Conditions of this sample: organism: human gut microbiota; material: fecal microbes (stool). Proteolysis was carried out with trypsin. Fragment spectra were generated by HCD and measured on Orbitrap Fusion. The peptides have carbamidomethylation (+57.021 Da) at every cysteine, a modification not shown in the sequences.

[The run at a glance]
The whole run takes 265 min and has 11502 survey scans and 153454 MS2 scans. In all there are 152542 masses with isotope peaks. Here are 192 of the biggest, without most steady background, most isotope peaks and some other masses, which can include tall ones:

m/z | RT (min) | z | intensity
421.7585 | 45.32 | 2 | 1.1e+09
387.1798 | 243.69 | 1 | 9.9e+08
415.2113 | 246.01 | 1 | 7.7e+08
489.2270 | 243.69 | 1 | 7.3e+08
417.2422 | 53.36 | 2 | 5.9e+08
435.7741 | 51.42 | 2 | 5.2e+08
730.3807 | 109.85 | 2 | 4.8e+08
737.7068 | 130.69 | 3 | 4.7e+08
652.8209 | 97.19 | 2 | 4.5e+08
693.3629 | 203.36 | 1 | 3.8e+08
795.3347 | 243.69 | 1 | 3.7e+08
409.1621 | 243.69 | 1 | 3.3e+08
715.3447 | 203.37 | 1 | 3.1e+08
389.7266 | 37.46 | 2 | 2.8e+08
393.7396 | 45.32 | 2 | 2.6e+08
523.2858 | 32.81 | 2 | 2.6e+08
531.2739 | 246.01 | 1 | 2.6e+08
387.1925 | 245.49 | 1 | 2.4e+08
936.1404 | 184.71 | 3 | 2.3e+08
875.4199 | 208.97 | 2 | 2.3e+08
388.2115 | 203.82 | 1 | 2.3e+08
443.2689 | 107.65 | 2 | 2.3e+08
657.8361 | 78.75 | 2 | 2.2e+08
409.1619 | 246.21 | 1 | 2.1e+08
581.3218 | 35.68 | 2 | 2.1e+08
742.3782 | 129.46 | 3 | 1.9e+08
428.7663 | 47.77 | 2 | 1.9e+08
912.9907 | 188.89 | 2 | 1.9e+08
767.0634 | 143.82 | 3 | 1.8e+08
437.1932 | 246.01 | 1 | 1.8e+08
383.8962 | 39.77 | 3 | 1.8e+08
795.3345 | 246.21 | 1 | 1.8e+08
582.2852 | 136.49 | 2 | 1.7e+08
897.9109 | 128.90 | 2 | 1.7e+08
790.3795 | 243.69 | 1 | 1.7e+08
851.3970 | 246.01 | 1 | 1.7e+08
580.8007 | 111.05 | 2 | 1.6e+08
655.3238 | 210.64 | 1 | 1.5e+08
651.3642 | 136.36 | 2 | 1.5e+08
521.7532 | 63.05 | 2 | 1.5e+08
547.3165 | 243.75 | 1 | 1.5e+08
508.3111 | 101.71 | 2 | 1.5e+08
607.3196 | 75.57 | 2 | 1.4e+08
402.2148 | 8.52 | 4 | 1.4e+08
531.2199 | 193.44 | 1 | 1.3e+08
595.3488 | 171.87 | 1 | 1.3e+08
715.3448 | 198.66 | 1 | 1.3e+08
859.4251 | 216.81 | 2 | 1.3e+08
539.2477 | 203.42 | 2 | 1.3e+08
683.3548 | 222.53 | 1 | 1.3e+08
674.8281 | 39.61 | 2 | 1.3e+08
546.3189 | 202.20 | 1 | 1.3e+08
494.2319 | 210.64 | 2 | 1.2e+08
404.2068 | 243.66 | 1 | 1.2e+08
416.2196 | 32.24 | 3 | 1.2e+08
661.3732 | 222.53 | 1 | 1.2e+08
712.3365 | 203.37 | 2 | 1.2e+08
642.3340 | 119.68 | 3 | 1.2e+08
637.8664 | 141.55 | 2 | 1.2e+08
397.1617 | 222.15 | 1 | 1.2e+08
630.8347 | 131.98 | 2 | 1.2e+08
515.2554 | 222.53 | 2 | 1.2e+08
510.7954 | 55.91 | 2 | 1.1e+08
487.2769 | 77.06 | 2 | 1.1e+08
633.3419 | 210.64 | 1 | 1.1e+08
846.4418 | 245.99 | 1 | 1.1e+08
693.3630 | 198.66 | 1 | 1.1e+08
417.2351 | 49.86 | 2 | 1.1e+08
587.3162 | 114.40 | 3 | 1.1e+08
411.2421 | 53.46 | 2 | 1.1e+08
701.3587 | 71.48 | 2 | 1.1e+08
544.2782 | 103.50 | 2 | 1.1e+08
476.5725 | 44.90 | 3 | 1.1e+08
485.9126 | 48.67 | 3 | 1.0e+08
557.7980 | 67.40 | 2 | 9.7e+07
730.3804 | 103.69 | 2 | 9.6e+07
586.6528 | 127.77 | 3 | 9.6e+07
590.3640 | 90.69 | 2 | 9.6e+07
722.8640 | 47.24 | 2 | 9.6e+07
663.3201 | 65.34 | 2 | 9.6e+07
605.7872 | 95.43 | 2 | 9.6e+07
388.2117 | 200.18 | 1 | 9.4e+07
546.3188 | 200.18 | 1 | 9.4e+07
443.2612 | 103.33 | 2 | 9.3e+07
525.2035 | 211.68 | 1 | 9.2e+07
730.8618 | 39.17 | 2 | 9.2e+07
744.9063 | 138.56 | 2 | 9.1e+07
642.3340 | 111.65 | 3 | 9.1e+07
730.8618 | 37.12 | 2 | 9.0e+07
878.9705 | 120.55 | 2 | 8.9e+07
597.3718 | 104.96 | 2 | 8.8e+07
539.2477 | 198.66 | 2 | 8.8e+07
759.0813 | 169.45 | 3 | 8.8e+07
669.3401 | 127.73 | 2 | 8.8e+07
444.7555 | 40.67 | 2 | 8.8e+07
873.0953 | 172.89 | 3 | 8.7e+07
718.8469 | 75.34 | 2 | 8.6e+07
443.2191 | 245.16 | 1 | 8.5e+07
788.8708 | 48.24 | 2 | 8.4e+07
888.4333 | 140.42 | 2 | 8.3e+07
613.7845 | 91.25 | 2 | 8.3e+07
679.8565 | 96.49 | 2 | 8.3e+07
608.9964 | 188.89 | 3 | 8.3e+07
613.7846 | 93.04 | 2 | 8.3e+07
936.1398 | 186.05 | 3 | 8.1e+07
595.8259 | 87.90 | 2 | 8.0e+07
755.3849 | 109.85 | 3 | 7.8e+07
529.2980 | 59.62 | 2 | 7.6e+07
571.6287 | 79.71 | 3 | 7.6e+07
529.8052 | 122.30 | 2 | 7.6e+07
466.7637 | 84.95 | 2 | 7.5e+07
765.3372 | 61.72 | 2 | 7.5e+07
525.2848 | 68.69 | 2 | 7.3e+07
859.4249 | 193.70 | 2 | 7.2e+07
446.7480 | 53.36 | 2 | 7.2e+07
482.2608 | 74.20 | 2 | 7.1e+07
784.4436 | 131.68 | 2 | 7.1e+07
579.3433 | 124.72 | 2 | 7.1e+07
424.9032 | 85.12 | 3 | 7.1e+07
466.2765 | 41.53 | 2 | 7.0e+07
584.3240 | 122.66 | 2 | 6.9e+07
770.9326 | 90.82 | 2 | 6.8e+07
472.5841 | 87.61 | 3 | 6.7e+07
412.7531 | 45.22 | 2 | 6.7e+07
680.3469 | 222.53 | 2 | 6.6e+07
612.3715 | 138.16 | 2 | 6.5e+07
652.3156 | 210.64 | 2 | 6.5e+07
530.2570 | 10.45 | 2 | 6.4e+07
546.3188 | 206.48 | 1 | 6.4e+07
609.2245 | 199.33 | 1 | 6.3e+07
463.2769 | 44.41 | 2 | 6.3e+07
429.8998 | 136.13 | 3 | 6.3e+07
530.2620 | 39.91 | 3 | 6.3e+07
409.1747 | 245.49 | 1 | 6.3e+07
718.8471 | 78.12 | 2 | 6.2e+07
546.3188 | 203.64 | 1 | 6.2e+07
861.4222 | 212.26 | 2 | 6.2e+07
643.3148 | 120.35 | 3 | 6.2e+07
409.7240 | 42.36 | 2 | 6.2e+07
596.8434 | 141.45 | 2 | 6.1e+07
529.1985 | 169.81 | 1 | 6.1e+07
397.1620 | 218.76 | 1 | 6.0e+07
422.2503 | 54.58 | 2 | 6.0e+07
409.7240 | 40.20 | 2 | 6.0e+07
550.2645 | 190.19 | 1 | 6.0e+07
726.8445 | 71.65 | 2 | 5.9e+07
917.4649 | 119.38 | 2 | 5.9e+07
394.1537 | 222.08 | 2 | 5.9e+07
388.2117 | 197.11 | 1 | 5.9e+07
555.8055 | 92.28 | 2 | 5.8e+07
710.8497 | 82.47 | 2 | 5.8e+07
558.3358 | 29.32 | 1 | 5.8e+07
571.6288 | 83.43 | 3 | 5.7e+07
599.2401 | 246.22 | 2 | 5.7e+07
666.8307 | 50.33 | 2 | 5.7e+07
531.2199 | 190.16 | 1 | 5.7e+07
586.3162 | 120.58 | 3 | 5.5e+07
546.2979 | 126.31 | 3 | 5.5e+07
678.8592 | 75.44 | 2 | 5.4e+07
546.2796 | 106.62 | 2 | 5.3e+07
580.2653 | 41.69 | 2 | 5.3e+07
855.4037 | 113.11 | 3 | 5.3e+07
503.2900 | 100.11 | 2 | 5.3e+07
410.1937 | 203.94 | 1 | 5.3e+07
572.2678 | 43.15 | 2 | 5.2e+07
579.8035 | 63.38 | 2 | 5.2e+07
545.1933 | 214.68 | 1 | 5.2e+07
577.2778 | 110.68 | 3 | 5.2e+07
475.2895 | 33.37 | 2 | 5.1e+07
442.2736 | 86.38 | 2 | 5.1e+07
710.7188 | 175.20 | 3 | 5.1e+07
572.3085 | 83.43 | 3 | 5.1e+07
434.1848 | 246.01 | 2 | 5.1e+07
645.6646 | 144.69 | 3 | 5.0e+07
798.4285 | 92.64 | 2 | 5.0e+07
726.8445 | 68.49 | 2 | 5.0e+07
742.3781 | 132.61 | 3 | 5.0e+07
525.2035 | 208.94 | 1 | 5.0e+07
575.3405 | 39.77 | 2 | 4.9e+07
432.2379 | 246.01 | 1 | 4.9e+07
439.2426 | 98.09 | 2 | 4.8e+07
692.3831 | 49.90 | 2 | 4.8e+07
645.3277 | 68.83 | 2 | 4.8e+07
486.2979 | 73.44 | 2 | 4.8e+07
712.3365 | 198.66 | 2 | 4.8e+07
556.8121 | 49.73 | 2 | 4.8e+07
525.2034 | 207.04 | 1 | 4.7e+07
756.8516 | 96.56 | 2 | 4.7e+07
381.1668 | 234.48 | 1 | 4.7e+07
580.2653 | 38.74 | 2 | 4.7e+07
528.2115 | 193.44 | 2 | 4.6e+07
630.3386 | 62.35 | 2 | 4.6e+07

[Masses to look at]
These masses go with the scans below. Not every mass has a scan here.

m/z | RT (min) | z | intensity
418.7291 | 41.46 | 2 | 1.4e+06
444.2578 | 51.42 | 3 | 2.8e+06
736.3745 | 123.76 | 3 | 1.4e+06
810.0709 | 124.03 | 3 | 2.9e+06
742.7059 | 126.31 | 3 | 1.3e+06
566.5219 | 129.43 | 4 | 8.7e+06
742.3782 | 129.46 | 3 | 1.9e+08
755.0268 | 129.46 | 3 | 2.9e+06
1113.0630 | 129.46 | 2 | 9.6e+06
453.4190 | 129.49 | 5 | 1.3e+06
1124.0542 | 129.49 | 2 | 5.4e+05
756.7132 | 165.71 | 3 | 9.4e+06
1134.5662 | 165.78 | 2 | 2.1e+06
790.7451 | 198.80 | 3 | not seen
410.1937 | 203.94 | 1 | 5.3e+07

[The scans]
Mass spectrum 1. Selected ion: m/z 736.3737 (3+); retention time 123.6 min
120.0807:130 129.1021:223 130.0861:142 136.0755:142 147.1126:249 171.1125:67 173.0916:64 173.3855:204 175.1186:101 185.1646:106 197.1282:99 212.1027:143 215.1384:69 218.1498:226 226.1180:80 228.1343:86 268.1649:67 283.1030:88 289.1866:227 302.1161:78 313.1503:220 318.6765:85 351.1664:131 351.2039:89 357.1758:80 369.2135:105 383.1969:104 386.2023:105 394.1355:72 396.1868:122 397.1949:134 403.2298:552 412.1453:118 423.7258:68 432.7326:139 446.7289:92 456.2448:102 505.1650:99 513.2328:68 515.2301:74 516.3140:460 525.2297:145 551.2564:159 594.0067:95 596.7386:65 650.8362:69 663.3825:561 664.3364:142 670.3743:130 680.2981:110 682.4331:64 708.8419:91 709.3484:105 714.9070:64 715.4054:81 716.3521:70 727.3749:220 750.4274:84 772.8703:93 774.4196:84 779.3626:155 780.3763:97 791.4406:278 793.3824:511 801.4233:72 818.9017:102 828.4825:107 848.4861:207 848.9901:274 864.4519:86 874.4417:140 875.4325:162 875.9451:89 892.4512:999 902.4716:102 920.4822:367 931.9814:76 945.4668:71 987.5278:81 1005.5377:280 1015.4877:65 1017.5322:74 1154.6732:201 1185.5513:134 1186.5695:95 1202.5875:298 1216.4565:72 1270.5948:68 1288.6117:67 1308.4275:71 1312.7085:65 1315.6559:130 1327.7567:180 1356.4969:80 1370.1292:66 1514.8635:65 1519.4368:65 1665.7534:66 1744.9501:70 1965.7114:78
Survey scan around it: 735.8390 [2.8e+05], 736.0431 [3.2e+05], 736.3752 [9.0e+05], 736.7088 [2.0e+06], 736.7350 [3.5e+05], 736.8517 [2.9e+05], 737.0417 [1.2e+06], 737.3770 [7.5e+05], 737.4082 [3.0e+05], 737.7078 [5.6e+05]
Assigned peaks: y1 +K 147.11 | y2 +A 218.15 | y3 +A 289.19 | y4 +N 403.23 | y5 +I 516.31 | y6 +F 663.38 | y7 +Q 791.44 | y8 +E 920.48 | y11 +E[-18.0106]GN 1202.59 | y12 +L 1315.66 | b2 +LG 171.11 | b5 +EHN 551.26 | b6 +I 664.34 | b7 +E 793.38 | b7++ 397.19 | b8 +V 892.45 | b8++ 446.73 | b9 +L 1005.54 | b13++ 708.84 | b14++ +Q 772.87 | y1-H2O 129.10 | y1-NH3 130.09 | y4-NH3 386.20 | y7-NH3 774.42 | y8-H2O 902.47 | y11-NH3 1185.55 | b8-H2O 874.44 | b8-NH3 875.43 | b9-H2O 987.53 | b12-NH3 1270.59 | a8 864.45 | int(NI) 228.13 | int(E[-18.0106]GN) 283.10 | int(NIE) 357.18 | int(LE[-18.0106]GN) 396.19 | int(E[-18.0106]GNE) 412.15 | int(NIEV) 456.24 | imm F 120.08 | b13++ 13C 709.35
Rank 1: LGEHNIEVLE[-18.0106]GNEQFINAAK
P(correct): 70%
Other contenders: LGEHNIEVLEGNE[-18.0106]QFINAAK 15%
Same sequence; the site is what is uncertain.

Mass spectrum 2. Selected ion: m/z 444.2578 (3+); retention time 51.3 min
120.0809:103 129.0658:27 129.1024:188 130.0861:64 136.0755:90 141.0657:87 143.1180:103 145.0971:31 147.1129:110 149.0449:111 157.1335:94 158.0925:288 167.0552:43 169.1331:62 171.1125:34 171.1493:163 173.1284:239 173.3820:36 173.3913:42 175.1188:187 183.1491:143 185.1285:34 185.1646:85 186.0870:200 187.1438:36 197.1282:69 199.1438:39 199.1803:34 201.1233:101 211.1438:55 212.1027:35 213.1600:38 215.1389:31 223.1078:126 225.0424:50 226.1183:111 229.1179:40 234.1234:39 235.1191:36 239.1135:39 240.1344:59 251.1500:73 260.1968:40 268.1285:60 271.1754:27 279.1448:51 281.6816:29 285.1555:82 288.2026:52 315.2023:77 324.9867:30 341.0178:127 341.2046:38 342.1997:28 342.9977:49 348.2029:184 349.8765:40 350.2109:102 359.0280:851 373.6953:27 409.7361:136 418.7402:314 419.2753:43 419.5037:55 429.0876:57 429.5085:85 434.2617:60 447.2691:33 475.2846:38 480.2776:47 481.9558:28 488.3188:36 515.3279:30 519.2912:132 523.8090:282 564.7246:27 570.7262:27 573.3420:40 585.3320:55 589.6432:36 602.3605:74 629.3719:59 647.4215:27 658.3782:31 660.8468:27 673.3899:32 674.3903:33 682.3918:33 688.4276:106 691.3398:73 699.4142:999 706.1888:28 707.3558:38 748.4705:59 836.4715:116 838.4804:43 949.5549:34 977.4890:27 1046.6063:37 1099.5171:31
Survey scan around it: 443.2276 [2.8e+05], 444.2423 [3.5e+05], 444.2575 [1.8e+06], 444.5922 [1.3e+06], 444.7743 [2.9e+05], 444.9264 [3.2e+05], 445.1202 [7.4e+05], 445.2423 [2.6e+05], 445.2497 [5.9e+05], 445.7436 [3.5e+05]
Assigned peaks: y1 +R 175.12 | y2 +L 288.20 | y4 +TV 488.32 | y5 +N 602.36 | y6 +P 699.41 | y6++ 350.21 | y7 +H 836.47 | y7++ 418.74 | y8 +L 949.55 | y8++ 475.28 | y9 +P 1046.61 | y9++ 523.81 | y10++ +V 573.34 | b2 +NA 186.09 | b3 +V 285.16 | y2-NH3 271.18 | y5-NH3 585.33 | y6-NH3 682.39 | y6-H2O++ 341.20 | y7-H2O++ 409.74 | b3-NH3 268.13 | a2 158.09 | int(PLH) 348.20 | int(VPLH) 447.27
Rank 1: NAVPLHPNTVLR
P(correct): 99%
Other contenders: n/a

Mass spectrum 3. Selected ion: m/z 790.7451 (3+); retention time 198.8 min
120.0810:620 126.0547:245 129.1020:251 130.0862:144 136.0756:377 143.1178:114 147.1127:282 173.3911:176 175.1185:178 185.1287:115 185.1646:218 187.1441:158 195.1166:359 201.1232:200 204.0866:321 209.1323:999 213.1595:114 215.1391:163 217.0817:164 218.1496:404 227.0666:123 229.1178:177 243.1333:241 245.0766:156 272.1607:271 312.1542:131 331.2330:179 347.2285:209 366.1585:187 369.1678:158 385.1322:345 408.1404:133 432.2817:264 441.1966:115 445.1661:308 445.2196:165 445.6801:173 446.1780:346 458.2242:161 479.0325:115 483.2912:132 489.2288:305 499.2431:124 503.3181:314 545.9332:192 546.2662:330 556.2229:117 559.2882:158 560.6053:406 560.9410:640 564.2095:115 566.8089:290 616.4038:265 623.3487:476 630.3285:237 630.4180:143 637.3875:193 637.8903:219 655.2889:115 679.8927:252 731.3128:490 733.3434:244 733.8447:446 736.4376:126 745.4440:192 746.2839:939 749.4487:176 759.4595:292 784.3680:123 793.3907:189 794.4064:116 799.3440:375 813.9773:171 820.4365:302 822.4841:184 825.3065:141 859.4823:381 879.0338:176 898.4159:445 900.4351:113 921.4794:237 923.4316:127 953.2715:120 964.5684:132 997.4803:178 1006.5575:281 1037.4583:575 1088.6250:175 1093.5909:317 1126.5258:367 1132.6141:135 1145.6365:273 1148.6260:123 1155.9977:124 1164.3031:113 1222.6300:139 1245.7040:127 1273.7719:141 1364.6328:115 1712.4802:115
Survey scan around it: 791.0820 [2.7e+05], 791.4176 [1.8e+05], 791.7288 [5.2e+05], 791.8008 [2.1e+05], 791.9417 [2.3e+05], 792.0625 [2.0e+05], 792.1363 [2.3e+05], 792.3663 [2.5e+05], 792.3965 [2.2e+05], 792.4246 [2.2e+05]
Assigned peaks: y1 +K 147.11 | y3 +VT 347.23 | y6 +ALV 630.42 | y7 +E 759.46 | y10 +DTI 1088.63 | y11 +G 1145.64 | b4 458.22 | b7 +PDE 799.34 | b8 +V 898.42 | b9 +V 997.48 | b9++ 499.24 | b10 +E 1126.53 | y1-H2O 129.10 | y1-NH3 130.09 | y4-NH3++ 215.14 | b4-NH3 441.20
Rank 1: KDVDPDEVVEVGDTIEALVVTK
P(correct): 90%
Other contenders: n/a

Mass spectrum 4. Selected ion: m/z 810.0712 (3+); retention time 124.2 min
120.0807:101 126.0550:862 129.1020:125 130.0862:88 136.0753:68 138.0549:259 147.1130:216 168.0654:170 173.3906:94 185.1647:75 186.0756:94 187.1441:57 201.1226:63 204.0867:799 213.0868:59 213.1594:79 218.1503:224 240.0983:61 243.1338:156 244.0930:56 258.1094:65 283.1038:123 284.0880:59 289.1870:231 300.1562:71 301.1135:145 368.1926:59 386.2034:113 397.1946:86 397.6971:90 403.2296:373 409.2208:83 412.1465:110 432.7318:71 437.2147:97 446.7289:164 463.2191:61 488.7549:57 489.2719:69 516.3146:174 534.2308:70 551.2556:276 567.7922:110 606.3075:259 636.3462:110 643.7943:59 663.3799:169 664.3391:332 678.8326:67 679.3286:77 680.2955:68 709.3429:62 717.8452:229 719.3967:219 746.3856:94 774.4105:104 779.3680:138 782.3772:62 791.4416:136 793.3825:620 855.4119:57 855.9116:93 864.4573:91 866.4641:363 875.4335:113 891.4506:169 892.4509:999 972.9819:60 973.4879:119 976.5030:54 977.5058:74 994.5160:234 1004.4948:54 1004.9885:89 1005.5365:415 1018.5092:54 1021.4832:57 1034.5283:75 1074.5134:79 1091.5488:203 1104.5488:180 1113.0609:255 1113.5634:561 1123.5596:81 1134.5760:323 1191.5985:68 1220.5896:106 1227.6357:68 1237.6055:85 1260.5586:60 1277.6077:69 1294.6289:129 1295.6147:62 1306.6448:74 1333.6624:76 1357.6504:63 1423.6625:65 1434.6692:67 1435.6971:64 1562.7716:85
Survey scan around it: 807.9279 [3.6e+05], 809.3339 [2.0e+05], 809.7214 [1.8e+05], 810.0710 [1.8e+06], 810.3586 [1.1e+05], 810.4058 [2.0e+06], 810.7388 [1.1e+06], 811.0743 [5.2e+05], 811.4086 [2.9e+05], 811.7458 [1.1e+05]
Assigned peaks: y1 +K 147.11 | y2 +A 218.15 | y3 +A 289.19 | y4 +N[+203.0794] 606.31 | y5 +I 719.40 | y6 +F 866.46 | y7 +Q 994.52 | y8 +E 1123.56 | y9 +N 1237.61 | y10 +G 1294.63 | y11 +E 1423.66 | b3 +LGE 300.16 | b4 +H 437.21 | b5 +N 551.26 | b6 +I 664.34 | b7 +E 793.38 | b7++ 397.19 | b8 +V 892.45 | b8++ 446.73 | b9 +L 1005.54 | b10 +E 1134.58 | b10++ 567.79 | b11 +G 1191.60 | b13 +NE 1434.67 | b13++ 717.85 | b15++ +QF 855.41 | y1-H2O 129.10 | y1-NH3 130.09 | y2-NH3 201.12 | y9-NH3 1220.59 | y10-NH3 1277.61 | b5-NH3 534.23 | b8-NH3 875.43 | a4 409.22 | a6 636.35 | a8 864.46 | int(VL-CO) 185.16 | int(VL) 213.16 | int(EQ-H2O) 240.10 | int(IE) 243.13 | int(NE) 244.09 | int(EQ) 258.11 | int(EGN-H2O) 283.10 | int(EGN) 301.11 | imm F 120.08 | b15++ 13C 855.91
Rank 1: LGEHNIEVLEGNEQFIN[+203.0794]AAK
P(correct): 55%
Other contenders: n/a

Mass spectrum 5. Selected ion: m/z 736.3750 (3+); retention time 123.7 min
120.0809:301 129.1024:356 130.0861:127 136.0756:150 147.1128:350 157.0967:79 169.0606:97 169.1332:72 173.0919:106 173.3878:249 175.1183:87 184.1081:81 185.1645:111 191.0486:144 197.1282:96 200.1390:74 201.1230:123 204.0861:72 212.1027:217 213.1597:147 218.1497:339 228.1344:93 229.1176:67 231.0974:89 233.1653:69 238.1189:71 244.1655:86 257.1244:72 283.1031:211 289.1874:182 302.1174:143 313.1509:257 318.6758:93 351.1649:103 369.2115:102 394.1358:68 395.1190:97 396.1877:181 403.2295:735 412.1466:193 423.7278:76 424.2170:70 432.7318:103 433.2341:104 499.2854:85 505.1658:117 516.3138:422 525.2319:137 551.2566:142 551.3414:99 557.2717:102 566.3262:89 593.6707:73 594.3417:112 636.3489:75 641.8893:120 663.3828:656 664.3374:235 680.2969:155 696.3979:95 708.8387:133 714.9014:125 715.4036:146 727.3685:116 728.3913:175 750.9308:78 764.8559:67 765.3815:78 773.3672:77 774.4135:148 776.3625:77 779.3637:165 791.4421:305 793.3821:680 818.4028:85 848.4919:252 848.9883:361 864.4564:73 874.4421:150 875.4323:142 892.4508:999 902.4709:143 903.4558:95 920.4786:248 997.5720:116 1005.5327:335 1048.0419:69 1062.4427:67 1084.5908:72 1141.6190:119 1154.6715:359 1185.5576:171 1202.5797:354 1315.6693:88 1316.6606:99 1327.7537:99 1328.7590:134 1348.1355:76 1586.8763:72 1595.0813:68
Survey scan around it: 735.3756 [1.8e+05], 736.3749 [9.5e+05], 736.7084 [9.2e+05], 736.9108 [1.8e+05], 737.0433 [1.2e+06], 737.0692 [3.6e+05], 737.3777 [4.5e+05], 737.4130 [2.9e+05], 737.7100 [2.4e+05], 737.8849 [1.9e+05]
Assigned peaks: y1 +K 147.11 | y2 +A 218.15 | y3 +A 289.19 | y4 +N 403.23 | y5 +I 516.31 | y6 +F 663.38 | y7 +Q 791.44 | y8 +E 920.48 | y11 +E[-18.0106]GN 1202.58 | y12 +L 1315.67 | b5 551.26 | b6 +I 664.34 | b7 +E 793.38 | b8 +V 892.45 | b9 +L 1005.53 | b13++ 708.84 | y1-H2O 129.10 | y1-NH3 130.09 | y2-H2O 200.14 | y2-NH3 201.12 | y5-NH3 499.29 | y7-NH3 774.41 | y8-H2O 902.47 | y8-NH3 903.46 | y11-NH3 1185.56 | b7-NH3 776.36 | b8-H2O 874.44 | b8-NH3 875.43 | a6 636.35 | a8 864.46 | int(E[-18.0106]G) 169.06 | int(VL-CO) 185.16 | int(VL) 213.16 | int(NI) 228.13 | int(EV) 229.12 | int(NAA) 257.12 | int(E[-18.0106]GN) 283.10 | int(LE[-18.0106]GN) 396.19 | int(E[-18.0106]GNE) 412.15 | imm F 120.08
Rank 1: LGEHNIEVLE[-18.0106]GNEQFINAAK
P(correct): 80%
Other contenders: n/a

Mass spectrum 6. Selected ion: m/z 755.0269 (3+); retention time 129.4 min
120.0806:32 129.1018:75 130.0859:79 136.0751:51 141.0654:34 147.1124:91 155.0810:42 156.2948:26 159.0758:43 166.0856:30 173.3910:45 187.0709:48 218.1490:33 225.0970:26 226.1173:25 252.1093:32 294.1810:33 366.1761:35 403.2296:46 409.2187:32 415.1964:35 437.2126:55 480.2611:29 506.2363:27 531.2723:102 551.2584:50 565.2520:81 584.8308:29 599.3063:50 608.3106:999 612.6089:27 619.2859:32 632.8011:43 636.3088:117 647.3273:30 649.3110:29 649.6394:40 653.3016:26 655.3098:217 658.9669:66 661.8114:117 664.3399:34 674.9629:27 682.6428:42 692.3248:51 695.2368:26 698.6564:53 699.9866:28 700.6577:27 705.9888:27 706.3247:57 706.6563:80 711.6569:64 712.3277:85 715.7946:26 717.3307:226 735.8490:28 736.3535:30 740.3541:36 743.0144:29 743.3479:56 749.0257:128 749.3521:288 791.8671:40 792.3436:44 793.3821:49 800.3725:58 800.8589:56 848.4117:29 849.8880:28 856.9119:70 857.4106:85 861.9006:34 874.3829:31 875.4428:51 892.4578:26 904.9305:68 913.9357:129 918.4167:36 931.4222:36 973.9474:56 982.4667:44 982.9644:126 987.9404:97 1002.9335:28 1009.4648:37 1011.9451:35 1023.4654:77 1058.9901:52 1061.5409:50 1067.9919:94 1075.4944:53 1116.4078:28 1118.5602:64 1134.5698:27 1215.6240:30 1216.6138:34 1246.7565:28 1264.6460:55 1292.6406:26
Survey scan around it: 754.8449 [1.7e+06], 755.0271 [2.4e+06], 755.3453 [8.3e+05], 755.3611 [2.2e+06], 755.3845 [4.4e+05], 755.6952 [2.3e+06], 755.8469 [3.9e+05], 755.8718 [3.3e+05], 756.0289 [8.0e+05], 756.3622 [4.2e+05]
Assigned peaks: y1 +K 147.11 | y2 +A 218.15 | y4 +NA 403.23 | y10++ 565.25 | y13++ +VLE 735.85 | y14++ +E 800.37 | y15++ +I 856.91 | y16++ +N 913.94 | y17++ +H 982.47 | y17+++ 655.31 | y19++ +GE 1075.49 | y19+++ 717.33 | b4 437.21 | b5 +N 551.26 | b6 +I 664.34 | b7 +E 793.38 | b8 +V 892.46 | b10 +LE 1134.57 | b14++ 800.86 | b15++ +F 874.38 | b17++ +IN 987.94 | b18++ +A 1023.47 | b19++ +A 1058.99 | y1-H2O 129.10 | y1-NH3 130.09 | y14-NH3++ 791.87 | y15-NH3++ 848.41 | y16-H2O++ 904.93 | y17-NH3++ 973.95 | b14-NH3++ 792.34 | a4 409.22 | precursor-H2O+++ 749.03 | precursor-NH3+++ 749.35 | imm F 120.08 | y13++ 13C 736.35 | y15++ 13C 857.41
Rank 1: LGEHNIEVLEGNEQFINAAK and a calcium ion in place of two protons (+37.947 Da), position not fixed by the fragments
P(correct): 90%
Other contenders: n/a

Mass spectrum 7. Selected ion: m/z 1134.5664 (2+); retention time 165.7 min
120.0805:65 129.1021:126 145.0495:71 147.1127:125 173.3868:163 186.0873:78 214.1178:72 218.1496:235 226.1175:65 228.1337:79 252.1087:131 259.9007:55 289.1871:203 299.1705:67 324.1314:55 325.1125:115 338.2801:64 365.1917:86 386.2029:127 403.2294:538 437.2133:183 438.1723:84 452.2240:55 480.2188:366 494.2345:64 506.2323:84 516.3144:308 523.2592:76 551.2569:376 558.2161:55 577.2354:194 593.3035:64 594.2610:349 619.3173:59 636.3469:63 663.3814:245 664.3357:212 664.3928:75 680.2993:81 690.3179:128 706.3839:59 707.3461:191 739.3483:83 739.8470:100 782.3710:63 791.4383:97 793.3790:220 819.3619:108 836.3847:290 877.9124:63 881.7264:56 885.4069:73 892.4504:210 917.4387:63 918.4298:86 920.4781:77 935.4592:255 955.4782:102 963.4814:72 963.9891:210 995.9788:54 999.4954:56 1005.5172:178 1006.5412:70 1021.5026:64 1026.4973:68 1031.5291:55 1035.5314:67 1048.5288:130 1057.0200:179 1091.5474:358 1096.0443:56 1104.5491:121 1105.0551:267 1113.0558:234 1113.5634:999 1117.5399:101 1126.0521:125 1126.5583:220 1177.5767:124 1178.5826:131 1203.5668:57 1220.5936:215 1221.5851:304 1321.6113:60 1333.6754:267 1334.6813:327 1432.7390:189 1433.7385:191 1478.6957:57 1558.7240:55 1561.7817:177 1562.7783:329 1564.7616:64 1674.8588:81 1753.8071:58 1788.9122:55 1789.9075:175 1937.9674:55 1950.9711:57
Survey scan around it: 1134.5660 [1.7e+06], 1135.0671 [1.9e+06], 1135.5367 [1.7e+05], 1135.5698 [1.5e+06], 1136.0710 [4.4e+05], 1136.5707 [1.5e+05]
Relative to scan 6, this peptide measures about 5.06 Da heavier. Shared peaks include scan 6's y1, y2 and y4.
Assigned peaks: y1 +K 147.11 | y2 +A 218.15 | y3 +A 289.19 | y4 +N 403.23 | y5 +I 516.31 | y6 +F 663.38 | y7 +Q 791.44 | y8 +E 920.48 | y10 +GN 1091.55 | y11 +E 1220.59 | y12 +L 1333.68 | y13 +V 1432.74 | y14 +E 1561.78 | y15 +I 1674.86 | y16 +N 1788.91 | y17++ +H 963.48 | b2 +[+43.0058]-LG 214.12 | b4 +EH 480.22 | b5 +N 594.26 | b6 +I 707.35 | b7 +E 836.38 | b8 +V 935.46 | b9 +L 1048.53 | b10 +E 1177.58 | b13++ +GNE 739.35 | y4-NH3 386.20 | y11-NH3 1203.57 | b5-NH3 577.24 | b6-NH3 690.32 | b7-NH3 819.36 | b8-H2O 917.44 | b8-NH3 918.43 | a1 129.10 | a4 452.22 | precursor-NH3++ 1126.05 | int(NA) 186.09 | int(NI) 228.13 | int(HN) 252.11 | int(INA) 299.17 | int(GEH) 324.13 | int(HNI) 365.19 | int(GEHN) 438.17 | int(EHNI) 494.23 | imm F 120.08 | b13++ 13C 739.85 | precursor-NH3++ 13C 1126.56 | b10 13C 1178.58 | y12 13C 1334.68 | y13 13C 1433.74 | y14 13C 1562.78
Rank 1: [+43.0058]-LGEHNIEVLEGNEQFINAAK
P(correct): 90%
Other contenders: n/a

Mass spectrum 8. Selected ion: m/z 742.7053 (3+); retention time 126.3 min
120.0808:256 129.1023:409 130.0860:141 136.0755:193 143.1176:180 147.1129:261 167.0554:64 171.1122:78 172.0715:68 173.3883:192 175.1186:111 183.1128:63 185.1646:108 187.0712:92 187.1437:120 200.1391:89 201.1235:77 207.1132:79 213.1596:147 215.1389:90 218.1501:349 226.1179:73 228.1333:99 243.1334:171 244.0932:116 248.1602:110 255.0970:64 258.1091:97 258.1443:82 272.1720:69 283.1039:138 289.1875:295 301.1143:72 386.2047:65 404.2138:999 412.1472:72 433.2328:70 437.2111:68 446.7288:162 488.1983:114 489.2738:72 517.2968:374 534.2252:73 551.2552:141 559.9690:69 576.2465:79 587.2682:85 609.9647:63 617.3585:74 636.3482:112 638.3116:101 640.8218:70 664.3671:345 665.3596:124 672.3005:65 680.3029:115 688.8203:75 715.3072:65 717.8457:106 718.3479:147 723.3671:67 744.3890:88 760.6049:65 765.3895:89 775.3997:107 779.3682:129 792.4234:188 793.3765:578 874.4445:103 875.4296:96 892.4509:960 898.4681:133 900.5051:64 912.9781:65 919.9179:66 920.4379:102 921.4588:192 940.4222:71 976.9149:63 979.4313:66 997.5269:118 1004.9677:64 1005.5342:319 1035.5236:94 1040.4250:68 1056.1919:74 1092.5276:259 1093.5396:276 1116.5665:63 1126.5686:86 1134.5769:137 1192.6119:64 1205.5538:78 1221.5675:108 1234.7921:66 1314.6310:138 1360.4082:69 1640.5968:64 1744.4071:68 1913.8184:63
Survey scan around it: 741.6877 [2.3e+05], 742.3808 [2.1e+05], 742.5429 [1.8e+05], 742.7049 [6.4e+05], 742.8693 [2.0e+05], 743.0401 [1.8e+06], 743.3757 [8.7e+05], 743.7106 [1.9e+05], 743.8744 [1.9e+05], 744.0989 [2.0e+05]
Relative to scan 6, this peptide measures about 36.96 Da lighter. The peaks in common include that scan's b4, b5, b7, b8, b10, y1 and y2.
Assigned peaks: y1 +K 147.11 | y2 +A 218.15 | y3 +A 289.19 | y4 +N[+0.9840] 404.21 | y5 +I 517.30 | y6 +F 664.37 | y7 +Q 792.42 | y8 +E 921.46 | y10 +GN 1092.53 | y11 +E 1221.57 | b2 +LG 171.11 | b4 +EH 437.21 | b5 +N 551.26 | b7 +IE 793.38 | b8 +V 892.45 | b8++ 446.73 | b9 +L 1005.53 | b10 +E 1134.58 | b13++ +GNE 717.85 | y1-H2O 129.10 | y1-NH3 130.09 | y2-H2O 200.14 | y2-NH3 201.12 | y4-H2O 386.20 | y7-NH3 775.40 | b5-NH3 534.23 | b8-H2O 874.44 | b8-NH3 875.43 | b10-H2O 1116.57 | a2 143.12 | a7 765.39 | int(GN) 172.07 | int(VL-CO) 185.16 | int(GE) 187.07 | int(VL) 213.16 | int(IE-CO) 215.14 | int(NI) 228.13 | int(IE) 243.13 | int(NE) 244.09 | int(EQ) 258.11 | int(EGN-H2O) 283.10 | int(EGN) 301.11 | imm F 120.08 | b13++ 13C 718.35 | y10 13C 1093.54
Rank 1: LGEHNIEVLEGNEQFIN[+0.9840]AAK
P(correct): 99%
Other contenders: n/a

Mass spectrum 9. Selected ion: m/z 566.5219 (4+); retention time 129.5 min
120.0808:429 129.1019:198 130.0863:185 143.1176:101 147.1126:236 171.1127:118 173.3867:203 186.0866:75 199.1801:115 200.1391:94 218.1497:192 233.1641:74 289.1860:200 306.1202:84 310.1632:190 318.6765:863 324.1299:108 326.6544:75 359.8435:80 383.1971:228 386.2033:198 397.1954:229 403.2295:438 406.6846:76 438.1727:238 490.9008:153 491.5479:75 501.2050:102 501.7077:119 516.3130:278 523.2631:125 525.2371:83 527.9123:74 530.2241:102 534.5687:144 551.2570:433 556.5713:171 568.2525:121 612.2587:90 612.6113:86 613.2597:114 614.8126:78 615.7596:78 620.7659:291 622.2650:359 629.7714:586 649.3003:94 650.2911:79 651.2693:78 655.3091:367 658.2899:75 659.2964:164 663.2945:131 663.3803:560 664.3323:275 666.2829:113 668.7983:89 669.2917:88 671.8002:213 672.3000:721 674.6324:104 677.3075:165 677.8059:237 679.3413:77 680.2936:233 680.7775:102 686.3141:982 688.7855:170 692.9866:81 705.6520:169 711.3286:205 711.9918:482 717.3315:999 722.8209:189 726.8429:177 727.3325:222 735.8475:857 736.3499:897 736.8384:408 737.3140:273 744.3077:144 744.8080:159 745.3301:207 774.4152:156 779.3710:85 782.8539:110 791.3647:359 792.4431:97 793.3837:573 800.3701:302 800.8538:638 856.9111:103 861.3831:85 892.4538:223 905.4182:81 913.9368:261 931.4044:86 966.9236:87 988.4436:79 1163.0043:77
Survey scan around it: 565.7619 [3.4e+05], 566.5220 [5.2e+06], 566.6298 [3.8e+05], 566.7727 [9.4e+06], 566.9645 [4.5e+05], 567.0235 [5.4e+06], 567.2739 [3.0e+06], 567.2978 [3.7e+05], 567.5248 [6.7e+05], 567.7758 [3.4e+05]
Same neutral mass as scan 6, in a different charge state and at about the same time. A modification may sit on another residue here, which would move the fragments between the two sites. Shared peaks include scan 6's y2, y4, y13++, y14++, y15++, y16++, y17+++ and y19+++.
Assigned peaks: y1 +K 147.11 | y2 +A 218.15 | y3 +A 289.19 | y4 +N 403.23 | y5 +I 516.31 | y6 +F 663.38 | y11++ 629.77 | y12++ +L 686.31 | y13++ +V 735.85 | y14++ +E 800.37 | y15++ +I 856.91 | y16++ +N 913.94 | y17+++ +H 655.31 | y19+++ +GE 717.33 | b2 +LG 171.11 | b5 +EHN 551.26 | b7 +IE 793.38 | b7++ 397.20 | b8 +V 892.45 | b12++ 672.30 | b14++ +EQ 800.85 | y1-H2O 129.10 | y1-NH3 130.09 | y2-H2O 200.14 | y4-NH3 386.20 | y7-NH3 774.42 | y11-H2O++ 620.77 | y12-H2O++ 677.31 | y12-NH3++ 677.81 | y13-H2O++ 726.84 | y13-NH3++ 727.33 | y14-H2O++ 791.36 | y16-NH3++ 905.42 | b12-H2O++ 663.29 | a2 143.12 | a5 523.26 | int(NA) 186.09 | int(GEH-H2O) 306.12 | int(GEH) 324.13 | int(GEHN) 438.17 | imm F 120.08 | y13++ 13C 736.35
Rank 1: LGEHNIEVLEGNEQFINAAK plus a calcium ion in place of two protons (+37.947 Da), site not determined
P(correct): 90%
Other contenders: n/a

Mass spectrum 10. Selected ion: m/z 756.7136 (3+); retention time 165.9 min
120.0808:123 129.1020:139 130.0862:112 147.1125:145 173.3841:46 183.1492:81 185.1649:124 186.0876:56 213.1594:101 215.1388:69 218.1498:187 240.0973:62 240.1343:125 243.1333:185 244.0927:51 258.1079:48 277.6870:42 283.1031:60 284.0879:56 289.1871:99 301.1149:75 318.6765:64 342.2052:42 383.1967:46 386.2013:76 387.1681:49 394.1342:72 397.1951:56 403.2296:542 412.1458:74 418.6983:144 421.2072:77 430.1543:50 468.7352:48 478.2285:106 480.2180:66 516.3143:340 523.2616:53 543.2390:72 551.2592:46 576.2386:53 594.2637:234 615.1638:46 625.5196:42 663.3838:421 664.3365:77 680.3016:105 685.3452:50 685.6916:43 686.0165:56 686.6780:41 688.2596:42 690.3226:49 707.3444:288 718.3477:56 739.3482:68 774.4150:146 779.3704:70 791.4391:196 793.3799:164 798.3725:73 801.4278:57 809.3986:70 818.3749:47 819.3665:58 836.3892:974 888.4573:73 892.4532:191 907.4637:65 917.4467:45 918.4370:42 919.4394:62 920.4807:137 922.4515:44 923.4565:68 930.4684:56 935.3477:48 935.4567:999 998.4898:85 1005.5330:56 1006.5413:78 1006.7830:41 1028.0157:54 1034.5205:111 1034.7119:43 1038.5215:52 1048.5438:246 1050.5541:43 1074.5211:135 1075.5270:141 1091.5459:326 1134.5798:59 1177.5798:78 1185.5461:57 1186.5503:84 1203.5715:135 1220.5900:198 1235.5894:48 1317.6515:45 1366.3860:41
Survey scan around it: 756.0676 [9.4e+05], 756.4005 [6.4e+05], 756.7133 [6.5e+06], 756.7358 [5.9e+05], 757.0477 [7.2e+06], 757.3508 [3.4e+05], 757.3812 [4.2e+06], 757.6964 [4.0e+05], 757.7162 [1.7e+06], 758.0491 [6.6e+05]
The same neutral mass as scan 7, in a different charge state and at about the same time. Recurring here: scan 7's y3, y4, y5, y6, y7, y8, y10 and y11.
Assigned peaks: y1 +K 147.11 | y2 +A 218.15 | y3 +A 289.19 | y4 +N 403.23 | y5 +I 516.31 | y6 +F 663.38 | y7 +Q 791.44 | y8 +E 920.48 | y9 +N 1034.52 | y10 +G 1091.55 | y11 +E 1220.59 | y18++ 1028.02 | b4 480.22 | b5 +N 594.26 | b6 +I 707.34 | b7 +E 836.39 | b7++ 418.70 | b8 +V 935.46 | b9 +L 1048.54 | b10 +E 1177.58 | b13++ +GNE 739.35 | y1-NH3 130.09 | y4-NH3 386.20 | y7-NH3 774.42 | y10-NH3 1074.52 | y11-NH3 1203.57 | b6-NH3 690.32 | b7-H2O 818.37 | b7-NH3 819.37 | b8-H2O 917.45 | b8-NH3 918.44 | a1 129.10 | a8 907.46 | int(VL-CO) 185.16 | int(NA) 186.09 | int(VL) 213.16 | int(IE-CO) 215.14 | int(EQ-H2O) 240.10 | int(IE) 243.13 | int(NE) 244.09 | int(EQ) 258.11 | int(EGN-H2O) 283.10 | int(EGN) 301.11 | int(EGNE) 430.15 | imm F 120.08 | y10-NH3 13C 1075.53
Rank 1: [+43.0058]-LGEHNIEVLEGNEQFINAAK
P(correct): 80%
Other contenders: n/a

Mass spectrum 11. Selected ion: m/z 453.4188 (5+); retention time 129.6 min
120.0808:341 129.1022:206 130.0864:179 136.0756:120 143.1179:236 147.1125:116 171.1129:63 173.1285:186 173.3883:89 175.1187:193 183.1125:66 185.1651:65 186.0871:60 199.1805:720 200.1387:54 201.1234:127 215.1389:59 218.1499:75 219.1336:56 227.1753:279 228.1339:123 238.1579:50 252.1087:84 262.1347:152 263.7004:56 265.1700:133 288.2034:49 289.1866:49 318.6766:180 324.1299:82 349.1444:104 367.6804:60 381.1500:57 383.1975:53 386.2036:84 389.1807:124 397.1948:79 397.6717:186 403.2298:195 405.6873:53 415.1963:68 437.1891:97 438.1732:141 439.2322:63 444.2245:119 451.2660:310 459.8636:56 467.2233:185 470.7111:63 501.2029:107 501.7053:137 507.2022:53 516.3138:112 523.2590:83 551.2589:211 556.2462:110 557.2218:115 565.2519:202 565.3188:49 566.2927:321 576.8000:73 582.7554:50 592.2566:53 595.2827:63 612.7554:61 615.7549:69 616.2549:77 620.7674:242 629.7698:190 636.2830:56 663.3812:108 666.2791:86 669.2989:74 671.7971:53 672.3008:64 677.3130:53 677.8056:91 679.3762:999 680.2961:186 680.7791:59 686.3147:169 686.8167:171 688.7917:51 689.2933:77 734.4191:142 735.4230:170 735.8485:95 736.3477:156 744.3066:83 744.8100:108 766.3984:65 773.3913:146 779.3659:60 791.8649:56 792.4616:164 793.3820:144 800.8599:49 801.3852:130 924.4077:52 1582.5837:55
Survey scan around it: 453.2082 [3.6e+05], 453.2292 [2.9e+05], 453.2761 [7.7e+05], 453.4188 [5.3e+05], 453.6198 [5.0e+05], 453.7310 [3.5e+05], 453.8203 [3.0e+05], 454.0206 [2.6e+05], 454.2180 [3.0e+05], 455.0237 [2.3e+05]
The same neutral mass as scan 9, at another charge and at about the same time. A modification may sit on another residue here, which would move the fragments between the two sites. Recurring here: scan 9's y2, y3, y4, y5, y6, y11++, y12++ and y13++.
Assigned peaks: y1 +K 147.11 | y2 +A 218.15 | y3 +A 289.19 | y4 +N 403.23 | y5 +I 516.31 | y6 +F 663.38 | y10++ 565.25 | y11++ +E 629.77 | y12++ +L 686.31 | y13++ +V 735.85 | b2 +LG 171.11 | b5 +EHN 551.26 | b7 +IE 793.38 | b7++ 397.19 | y1-H2O 129.10 | y1-NH3 130.09 | y2-H2O 200.14 | y2-NH3 201.12 | y4-NH3 386.20 | y8-H2O++ 470.71 | y10-H2O++ 556.25 | y11-H2O++ 620.77 | y12-H2O++ 677.31 | y12-NH3++ 677.81 | a2 143.12 | a5 523.26 | int(GEH) 324.13 | int(EHN) 381.15 | int(GEHN) 438.17 | imm F 120.08 | y12++ 13C 686.82 | y13++ 13C 736.35
Rank 1: LGEHNIEVLEGNEQFINAAK + a calcium ion in place of two protons (+37.947 Da) (site open)
P(correct): 90%
Other contenders: n/a

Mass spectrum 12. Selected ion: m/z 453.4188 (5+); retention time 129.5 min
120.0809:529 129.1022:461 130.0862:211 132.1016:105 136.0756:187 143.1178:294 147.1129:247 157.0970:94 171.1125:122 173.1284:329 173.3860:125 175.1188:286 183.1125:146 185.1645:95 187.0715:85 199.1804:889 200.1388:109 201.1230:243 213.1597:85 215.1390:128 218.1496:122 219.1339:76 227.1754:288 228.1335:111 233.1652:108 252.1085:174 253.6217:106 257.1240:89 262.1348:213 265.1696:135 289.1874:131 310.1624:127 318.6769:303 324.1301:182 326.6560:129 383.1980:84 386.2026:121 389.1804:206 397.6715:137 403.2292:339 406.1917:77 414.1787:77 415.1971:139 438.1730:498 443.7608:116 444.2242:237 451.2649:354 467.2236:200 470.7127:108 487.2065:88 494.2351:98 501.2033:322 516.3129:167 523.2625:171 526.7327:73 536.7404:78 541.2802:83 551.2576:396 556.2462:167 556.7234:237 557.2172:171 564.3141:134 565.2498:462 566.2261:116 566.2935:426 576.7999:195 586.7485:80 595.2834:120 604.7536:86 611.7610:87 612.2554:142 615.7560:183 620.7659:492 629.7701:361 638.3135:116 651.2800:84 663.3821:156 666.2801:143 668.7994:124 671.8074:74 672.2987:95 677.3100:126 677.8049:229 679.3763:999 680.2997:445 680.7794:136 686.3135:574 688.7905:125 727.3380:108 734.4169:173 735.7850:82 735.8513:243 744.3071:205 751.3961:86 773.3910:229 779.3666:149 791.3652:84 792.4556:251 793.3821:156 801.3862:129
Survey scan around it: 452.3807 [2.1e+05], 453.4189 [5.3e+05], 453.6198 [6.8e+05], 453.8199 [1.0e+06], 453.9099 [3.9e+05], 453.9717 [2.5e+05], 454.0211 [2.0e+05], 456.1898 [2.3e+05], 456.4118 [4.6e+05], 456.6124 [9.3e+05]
Same precursor as scan 11 and at about the same time. Shared peaks include scan 11's y3, y4, y5, y6, y10++, y11++, y12++ and y13++.
Assigned peaks: y1 +K 147.11 | y2 +A 218.15 | y3 +A 289.19 | y4 +N 403.23 | y5 +I 516.31 | y6 +F 663.38 | y9++ +NE[+37.9469]Q 536.74 | y10++ +G 565.25 | y11++ +E 629.77 | y12++ +L 686.31 | y13++ +V 735.85 | b2 +LG 171.11 | b5 +EHN 551.26 | b7 +IE 793.38 | y1-H2O 129.10 | y1-NH3 130.09 | y2-H2O 200.14 | y2-NH3 201.12 | y4-NH3 386.20 | y8-H2O++ 470.71 | y10-H2O++ 556.25 | y11-H2O++ 620.77 | y12-H2O++ 677.31 | y12-NH3++ 677.80 | y13-NH3++ 727.34 | y14-H2O++ 791.37 | a2 143.12 | a5 523.26 | int(NAA) 257.12 | int(GEH) 324.13 | int(GEHN) 438.17 | int(EHNI) 494.24 | imm F 120.08
Rank 1: LGEHNIEVLEGNEQFINAAK, carrying a calcium ion in place of two protons (+37.947 Da) at an undetermined site
P(correct): 90%
Other contenders: n/a

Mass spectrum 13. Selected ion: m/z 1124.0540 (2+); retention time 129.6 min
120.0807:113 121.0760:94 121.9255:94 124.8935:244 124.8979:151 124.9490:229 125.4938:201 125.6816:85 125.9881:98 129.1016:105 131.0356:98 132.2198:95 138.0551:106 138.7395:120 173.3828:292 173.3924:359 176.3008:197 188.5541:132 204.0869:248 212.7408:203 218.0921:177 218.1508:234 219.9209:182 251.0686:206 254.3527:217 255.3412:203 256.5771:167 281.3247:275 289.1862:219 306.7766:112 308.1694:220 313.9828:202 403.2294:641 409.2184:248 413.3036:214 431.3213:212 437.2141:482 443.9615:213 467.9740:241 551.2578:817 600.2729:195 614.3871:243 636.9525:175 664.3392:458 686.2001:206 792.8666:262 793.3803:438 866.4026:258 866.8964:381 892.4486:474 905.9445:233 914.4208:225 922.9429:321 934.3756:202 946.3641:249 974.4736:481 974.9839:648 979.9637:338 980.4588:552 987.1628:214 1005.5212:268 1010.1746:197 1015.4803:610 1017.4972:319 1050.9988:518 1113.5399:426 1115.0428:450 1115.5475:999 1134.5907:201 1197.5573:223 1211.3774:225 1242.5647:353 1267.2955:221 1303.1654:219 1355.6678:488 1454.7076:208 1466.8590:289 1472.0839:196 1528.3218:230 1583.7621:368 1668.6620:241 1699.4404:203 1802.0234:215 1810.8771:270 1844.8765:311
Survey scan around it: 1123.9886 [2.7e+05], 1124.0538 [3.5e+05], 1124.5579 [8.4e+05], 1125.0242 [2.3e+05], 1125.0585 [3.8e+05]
Compared with scan 11, the neutral mass is about 15.96 Da lighter. Shared peaks include scan 11's b5, b7, y2, y3 and y4.
Assigned peaks: y2 +AK 218.15 | y3 +A 289.19 | y4 +N 403.23 | y10 1113.54 | y11 +E 1242.56 | y12 +L 1355.67 | y13 +V 1454.71 | y14 +E 1583.76 | y16 +NI 1810.88 | y16++ 905.94 | y17++ +H 974.47 | b4 437.21 | b5 +N 551.26 | b6 +I 664.34 | b7 +E 793.38 | b8 +V 892.45 | b9 +L 1005.52 | b10 +E 1134.59 | b14++ 792.87 | b15++ +F 866.40 | b16 +I 1844.88 | b16++ 922.94 | b17++ +N 979.96 | b18++ +A 1015.48 | b19++ +A 1051.00 | y1-H2O 129.10 | b16-NH3++ 914.42 | a4 409.22 | precursor-H2O++ 1115.04 | precursor-NH3++ 1115.55 | imm F 120.08 | b15++ 13C 866.90 | y17++ 13C 974.98 | b17++ 13C 980.46
Rank 1: LGEHNIEVLEGNEQFINAAK, carrying a sodium ion in place of a proton (+21.982 Da) at an undetermined site
P(correct): 90%
Other contenders: n/a

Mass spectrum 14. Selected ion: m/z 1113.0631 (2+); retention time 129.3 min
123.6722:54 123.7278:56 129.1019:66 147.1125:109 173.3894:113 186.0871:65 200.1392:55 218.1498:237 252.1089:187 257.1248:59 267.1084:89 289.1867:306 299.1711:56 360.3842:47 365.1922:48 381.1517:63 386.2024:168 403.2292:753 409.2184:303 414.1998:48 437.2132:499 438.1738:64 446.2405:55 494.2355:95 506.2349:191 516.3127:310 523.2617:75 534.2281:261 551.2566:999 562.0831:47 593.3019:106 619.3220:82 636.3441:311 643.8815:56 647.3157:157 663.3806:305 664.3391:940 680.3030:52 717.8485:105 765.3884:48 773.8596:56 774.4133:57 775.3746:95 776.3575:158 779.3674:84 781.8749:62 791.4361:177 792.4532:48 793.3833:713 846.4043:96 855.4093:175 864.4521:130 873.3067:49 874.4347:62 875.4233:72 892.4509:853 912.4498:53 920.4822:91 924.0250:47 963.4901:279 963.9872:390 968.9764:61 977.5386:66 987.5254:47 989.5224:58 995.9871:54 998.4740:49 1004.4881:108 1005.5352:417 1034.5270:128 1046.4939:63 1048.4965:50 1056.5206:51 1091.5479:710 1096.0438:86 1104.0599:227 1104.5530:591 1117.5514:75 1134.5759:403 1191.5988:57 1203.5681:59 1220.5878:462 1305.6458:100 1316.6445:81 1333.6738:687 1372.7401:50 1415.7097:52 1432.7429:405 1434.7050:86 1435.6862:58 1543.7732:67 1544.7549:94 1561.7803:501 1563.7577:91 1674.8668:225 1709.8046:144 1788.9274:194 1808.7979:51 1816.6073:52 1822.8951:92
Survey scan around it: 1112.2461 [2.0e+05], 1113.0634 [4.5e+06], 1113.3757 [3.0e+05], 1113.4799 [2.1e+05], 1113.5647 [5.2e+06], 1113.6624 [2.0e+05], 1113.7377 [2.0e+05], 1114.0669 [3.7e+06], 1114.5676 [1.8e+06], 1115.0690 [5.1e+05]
Against scan 8, the neutral mass is about 0.98 Da lighter. Shared peaks include scan 8's b7, b8, b9, b10, b13++, y1, y2 and y3. Shifted by that mass: scan 8's y4 to 403.23, y5 to 516.31, y6 to 663.38, y7 to 791.44, y8 to 920.48.
Assigned peaks: y1 +K 147.11 | y2 +A 218.15 | y3 +A 289.19 | y4 +N 403.23 | y5 +I 516.31 | y6 +F 663.38 | y7 +Q 791.44 | y8 +E 920.48 | y9 +N 1034.53 | y10 +G 1091.55 | y11 +E 1220.59 | y12 +L 1333.67 | y13 +V 1432.74 | y14 +E 1561.78 | y15 +I 1674.87 | y17++ +HN 963.49 | y19++ +GE 1056.52 | b4 437.21 | b5 +N 551.26 | b6 +I 664.34 | b7 +E 793.38 | b8 +V 892.45 | b9 +L 1005.54 | b10 +E 1134.58 | b11 +G 1191.60 | b12 +N 1305.65 | b13++ +E 717.85 | b14++ +Q 781.87 | b15 +F 1709.80 | b15++ 855.41 | b16 +I 1822.90 | b17++ +N 968.98 | b18++ +A 1004.49 | y1-H2O 129.10 | y2-H2O 200.14 | y4-NH3 386.20 | y7-NH3 774.41 | y11-NH3 1203.57 | y12-NH3 1316.64 | y13-NH3 1415.71 | y14-H2O 1543.77 | b5-NH3 534.23 | b6-NH3 647.32 | b7-H2O 775.37 | b7-NH3 776.36 | b8-H2O 874.43 | b8-NH3 875.42 | b9-H2O 987.53 | b10-NH3 1117.55 | b15-H2O++ 846.40 | b18-NH3++ 995.99 | a4 409.22 | a5 523.26 | a6 636.34 | a7 765.39 | a8 864.45 | a9 977.54 | precursor-H2O++ 1104.06 | precursor-NH3++ 1104.55 | int(NA) 186.09 | int(HN) 252.11 | int(NAA) 257.12 | int(EH) 267.11 | int(INA) 299.17 | int(HNI) 365.19 | int(EHN) 381.15 | int(LEGN) 414.20 | int(GEHN) 438.17 | int(FINA) 446.24 | int(EHNI) 494.24 | y17++ 13C 963.99
Rank 1: LGEHNIEVLEGNEQFINAAK
P(correct): 99%
Other contenders: n/a

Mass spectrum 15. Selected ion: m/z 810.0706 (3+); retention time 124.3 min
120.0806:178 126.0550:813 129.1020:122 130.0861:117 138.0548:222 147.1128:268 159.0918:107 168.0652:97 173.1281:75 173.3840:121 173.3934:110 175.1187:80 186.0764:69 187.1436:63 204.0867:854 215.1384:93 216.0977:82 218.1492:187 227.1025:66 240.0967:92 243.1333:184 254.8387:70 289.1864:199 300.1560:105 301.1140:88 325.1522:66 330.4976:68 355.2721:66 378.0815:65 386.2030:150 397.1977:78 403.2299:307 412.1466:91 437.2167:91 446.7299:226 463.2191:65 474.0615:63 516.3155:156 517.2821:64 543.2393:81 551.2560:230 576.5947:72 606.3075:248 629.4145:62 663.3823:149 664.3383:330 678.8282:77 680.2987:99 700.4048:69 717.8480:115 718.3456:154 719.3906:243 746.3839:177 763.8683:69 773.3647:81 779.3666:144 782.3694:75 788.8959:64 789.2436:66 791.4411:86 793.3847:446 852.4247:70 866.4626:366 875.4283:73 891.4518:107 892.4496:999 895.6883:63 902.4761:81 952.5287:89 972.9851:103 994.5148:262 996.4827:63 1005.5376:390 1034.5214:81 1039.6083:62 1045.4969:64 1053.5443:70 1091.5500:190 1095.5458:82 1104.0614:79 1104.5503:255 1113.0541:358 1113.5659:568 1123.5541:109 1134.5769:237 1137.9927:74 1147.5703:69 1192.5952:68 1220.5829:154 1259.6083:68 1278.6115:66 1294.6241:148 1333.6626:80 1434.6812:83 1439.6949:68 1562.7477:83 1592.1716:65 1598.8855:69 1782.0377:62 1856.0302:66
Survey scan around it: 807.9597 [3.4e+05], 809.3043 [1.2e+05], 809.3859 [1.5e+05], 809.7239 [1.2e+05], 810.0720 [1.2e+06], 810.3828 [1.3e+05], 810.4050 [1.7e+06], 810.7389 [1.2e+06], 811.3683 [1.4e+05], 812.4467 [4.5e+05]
Relative to scan 14, the neutral mass is about 203.08 Da heavier. Recurring here: that scan's b7, b8, b9, b10, b13++, y1, y2 and y3. Shifted by that mass: scan 14's y4 to 606.31, y5 to 719.39, y6 to 866.46, y7 to 994.51, y8 to 1123.55.
Assigned peaks: y1 +K 147.11 | y2 +A 218.15 | y3 +A 289.19 | y4 +N[+203.0794] 606.31 | y5 +I 719.39 | y6 +F 866.46 | y7 +Q 994.51 | y8 +E 1123.55 | y10 +GN 1294.62 | y16++ 996.48 | b3 +LGE 300.16 | b4 +H 437.22 | b5 +N 551.26 | b6 +I 664.34 | b7 +E 793.38 | b7++ 397.20 | b8 +V 892.45 | b8++ 446.73 | b9 +L 1005.54 | b10 +E 1134.58 | b13 +GNE 1434.68 | b13++ 717.85 | b14 +Q 1562.75 | y1-H2O 129.10 | y1-NH3 130.09 | y9-NH3 1220.58 | b8-NH3 875.43 | b14-NH3++ 773.36 | int(IE-CO) 215.14 | int(IE) 243.13 | int(EGN) 301.11 | imm F 120.08 | b13++ 13C 718.35
Rank 1: LGEHNIEVLEGNEQFIN[+203.0794]AAK
P(correct): 60%
Other contenders: n/a

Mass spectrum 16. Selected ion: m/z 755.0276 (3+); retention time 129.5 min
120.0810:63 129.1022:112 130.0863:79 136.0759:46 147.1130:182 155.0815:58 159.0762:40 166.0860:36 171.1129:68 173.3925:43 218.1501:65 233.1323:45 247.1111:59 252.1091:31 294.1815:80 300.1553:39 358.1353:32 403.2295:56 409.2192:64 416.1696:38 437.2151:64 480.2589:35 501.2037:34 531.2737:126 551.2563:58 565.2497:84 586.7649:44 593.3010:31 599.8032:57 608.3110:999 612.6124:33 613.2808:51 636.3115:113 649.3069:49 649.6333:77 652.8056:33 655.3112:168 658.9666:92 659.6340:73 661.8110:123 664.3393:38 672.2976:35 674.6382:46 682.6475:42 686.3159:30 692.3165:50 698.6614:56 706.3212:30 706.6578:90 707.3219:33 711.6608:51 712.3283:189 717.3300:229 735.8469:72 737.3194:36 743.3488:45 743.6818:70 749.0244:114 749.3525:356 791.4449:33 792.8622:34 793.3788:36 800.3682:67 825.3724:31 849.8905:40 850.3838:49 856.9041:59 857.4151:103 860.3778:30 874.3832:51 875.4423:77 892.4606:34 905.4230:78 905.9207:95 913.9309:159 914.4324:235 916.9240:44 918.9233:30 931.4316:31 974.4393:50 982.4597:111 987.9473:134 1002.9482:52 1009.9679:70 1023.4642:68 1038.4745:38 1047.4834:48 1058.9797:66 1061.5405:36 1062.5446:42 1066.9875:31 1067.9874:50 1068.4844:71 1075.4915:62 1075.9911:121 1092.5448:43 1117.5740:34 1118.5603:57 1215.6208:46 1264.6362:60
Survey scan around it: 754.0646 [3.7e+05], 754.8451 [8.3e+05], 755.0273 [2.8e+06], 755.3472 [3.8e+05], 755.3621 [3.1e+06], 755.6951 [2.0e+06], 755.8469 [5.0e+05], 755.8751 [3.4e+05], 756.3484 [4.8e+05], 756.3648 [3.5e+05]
The same precursor as scan 6 and at about the same time. A modification may sit on another residue here, which would move the fragments between the two sites. Recurring here: that scan's y13++, y14++, y15++, y16++, y17++, y17+++, y19++ and y19+++.
Assigned peaks: y1 +K 147.11 | y2 +A 218.15 | y4 +NA 403.23 | y7 +QFI 791.44 | y12++ 686.32 | y13++ +V 735.85 | y14++ +E 800.37 | y15++ +I 856.90 | y16++ +N 913.93 | y17++ +H 982.46 | y17+++ 655.31 | y19++ +GE 1075.49 | y19+++ 717.33 | b2 +LG 171.11 | b3 +E 300.16 | b4 +H 437.22 | b5 +N 551.26 | b6 +I 664.34 | b7 +E 793.38 | b8 +V 892.46 | b10++ +LE[+37.9469] 586.76 | b12++ +GN 672.30 | b15++ +EQF 874.38 | b17++ +IN 987.95 | b18++ +A 1023.46 | b19++ +A 1058.98 | y1-H2O 129.10 | y1-NH3 130.09 | y16-NH3++ 905.42 | y18-NH3++ 1038.47 | y19-NH3++ 1066.99 | a4 409.22 | precursor-H2O+++ 749.02 | precursor-NH3+++ 749.35 | imm F 120.08 | y16-NH3++ 13C 905.92 | y16++ 13C 914.43 | y19++ 13C 1075.99
Rank 1: LGEHNIEVLEGNEQFINAAK and a calcium ion in place of two protons (+37.947 Da), position not fixed by the fragments
P(correct): 90%
Other contenders: n/a

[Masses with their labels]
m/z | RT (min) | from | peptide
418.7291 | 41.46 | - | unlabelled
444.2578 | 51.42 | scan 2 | NAVPLHPNTVLR
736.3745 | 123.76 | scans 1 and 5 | LGEHNIEVLE[-18.0106]GNEQFINAAK (uncertain)
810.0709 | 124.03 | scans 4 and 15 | LGEHNIEVLEGNEQFIN[+203.0794]AAK (uncertain)
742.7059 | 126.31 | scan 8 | LGEHNIEVLEGNEQFIN[+0.9840]AAK
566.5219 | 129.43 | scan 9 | LGEHNIEVLEGNEQFINAAK, carrying a calcium ion in place of two protons (+37.947 Da) at an undetermined site
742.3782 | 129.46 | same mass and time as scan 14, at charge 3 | LGEHNIEVLEGNEQFINAAK
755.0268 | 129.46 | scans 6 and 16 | LGEHNIEVLEGNEQFINAAK + a calcium ion in place of two protons (+37.947 Da) (site open)
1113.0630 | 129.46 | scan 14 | LGEHNIEVLEGNEQFINAAK
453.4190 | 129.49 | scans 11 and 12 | LGEHNIEVLEGNEQFINAAK, carrying a calcium ion in place of two protons (+37.947 Da) at an undetermined site
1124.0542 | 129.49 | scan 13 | LGEHNIEVLEGNEQFINAAK + a sodium ion in place of a proton (+21.982 Da) (site open)
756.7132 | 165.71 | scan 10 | [+43.0058]-LGEHNIEVLEGNEQFINAAK (uncertain)
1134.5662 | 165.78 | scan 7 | [+43.0058]-LGEHNIEVLEGNEQFINAAK
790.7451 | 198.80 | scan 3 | KDVDPDEVVEVGDTIEALVVTK
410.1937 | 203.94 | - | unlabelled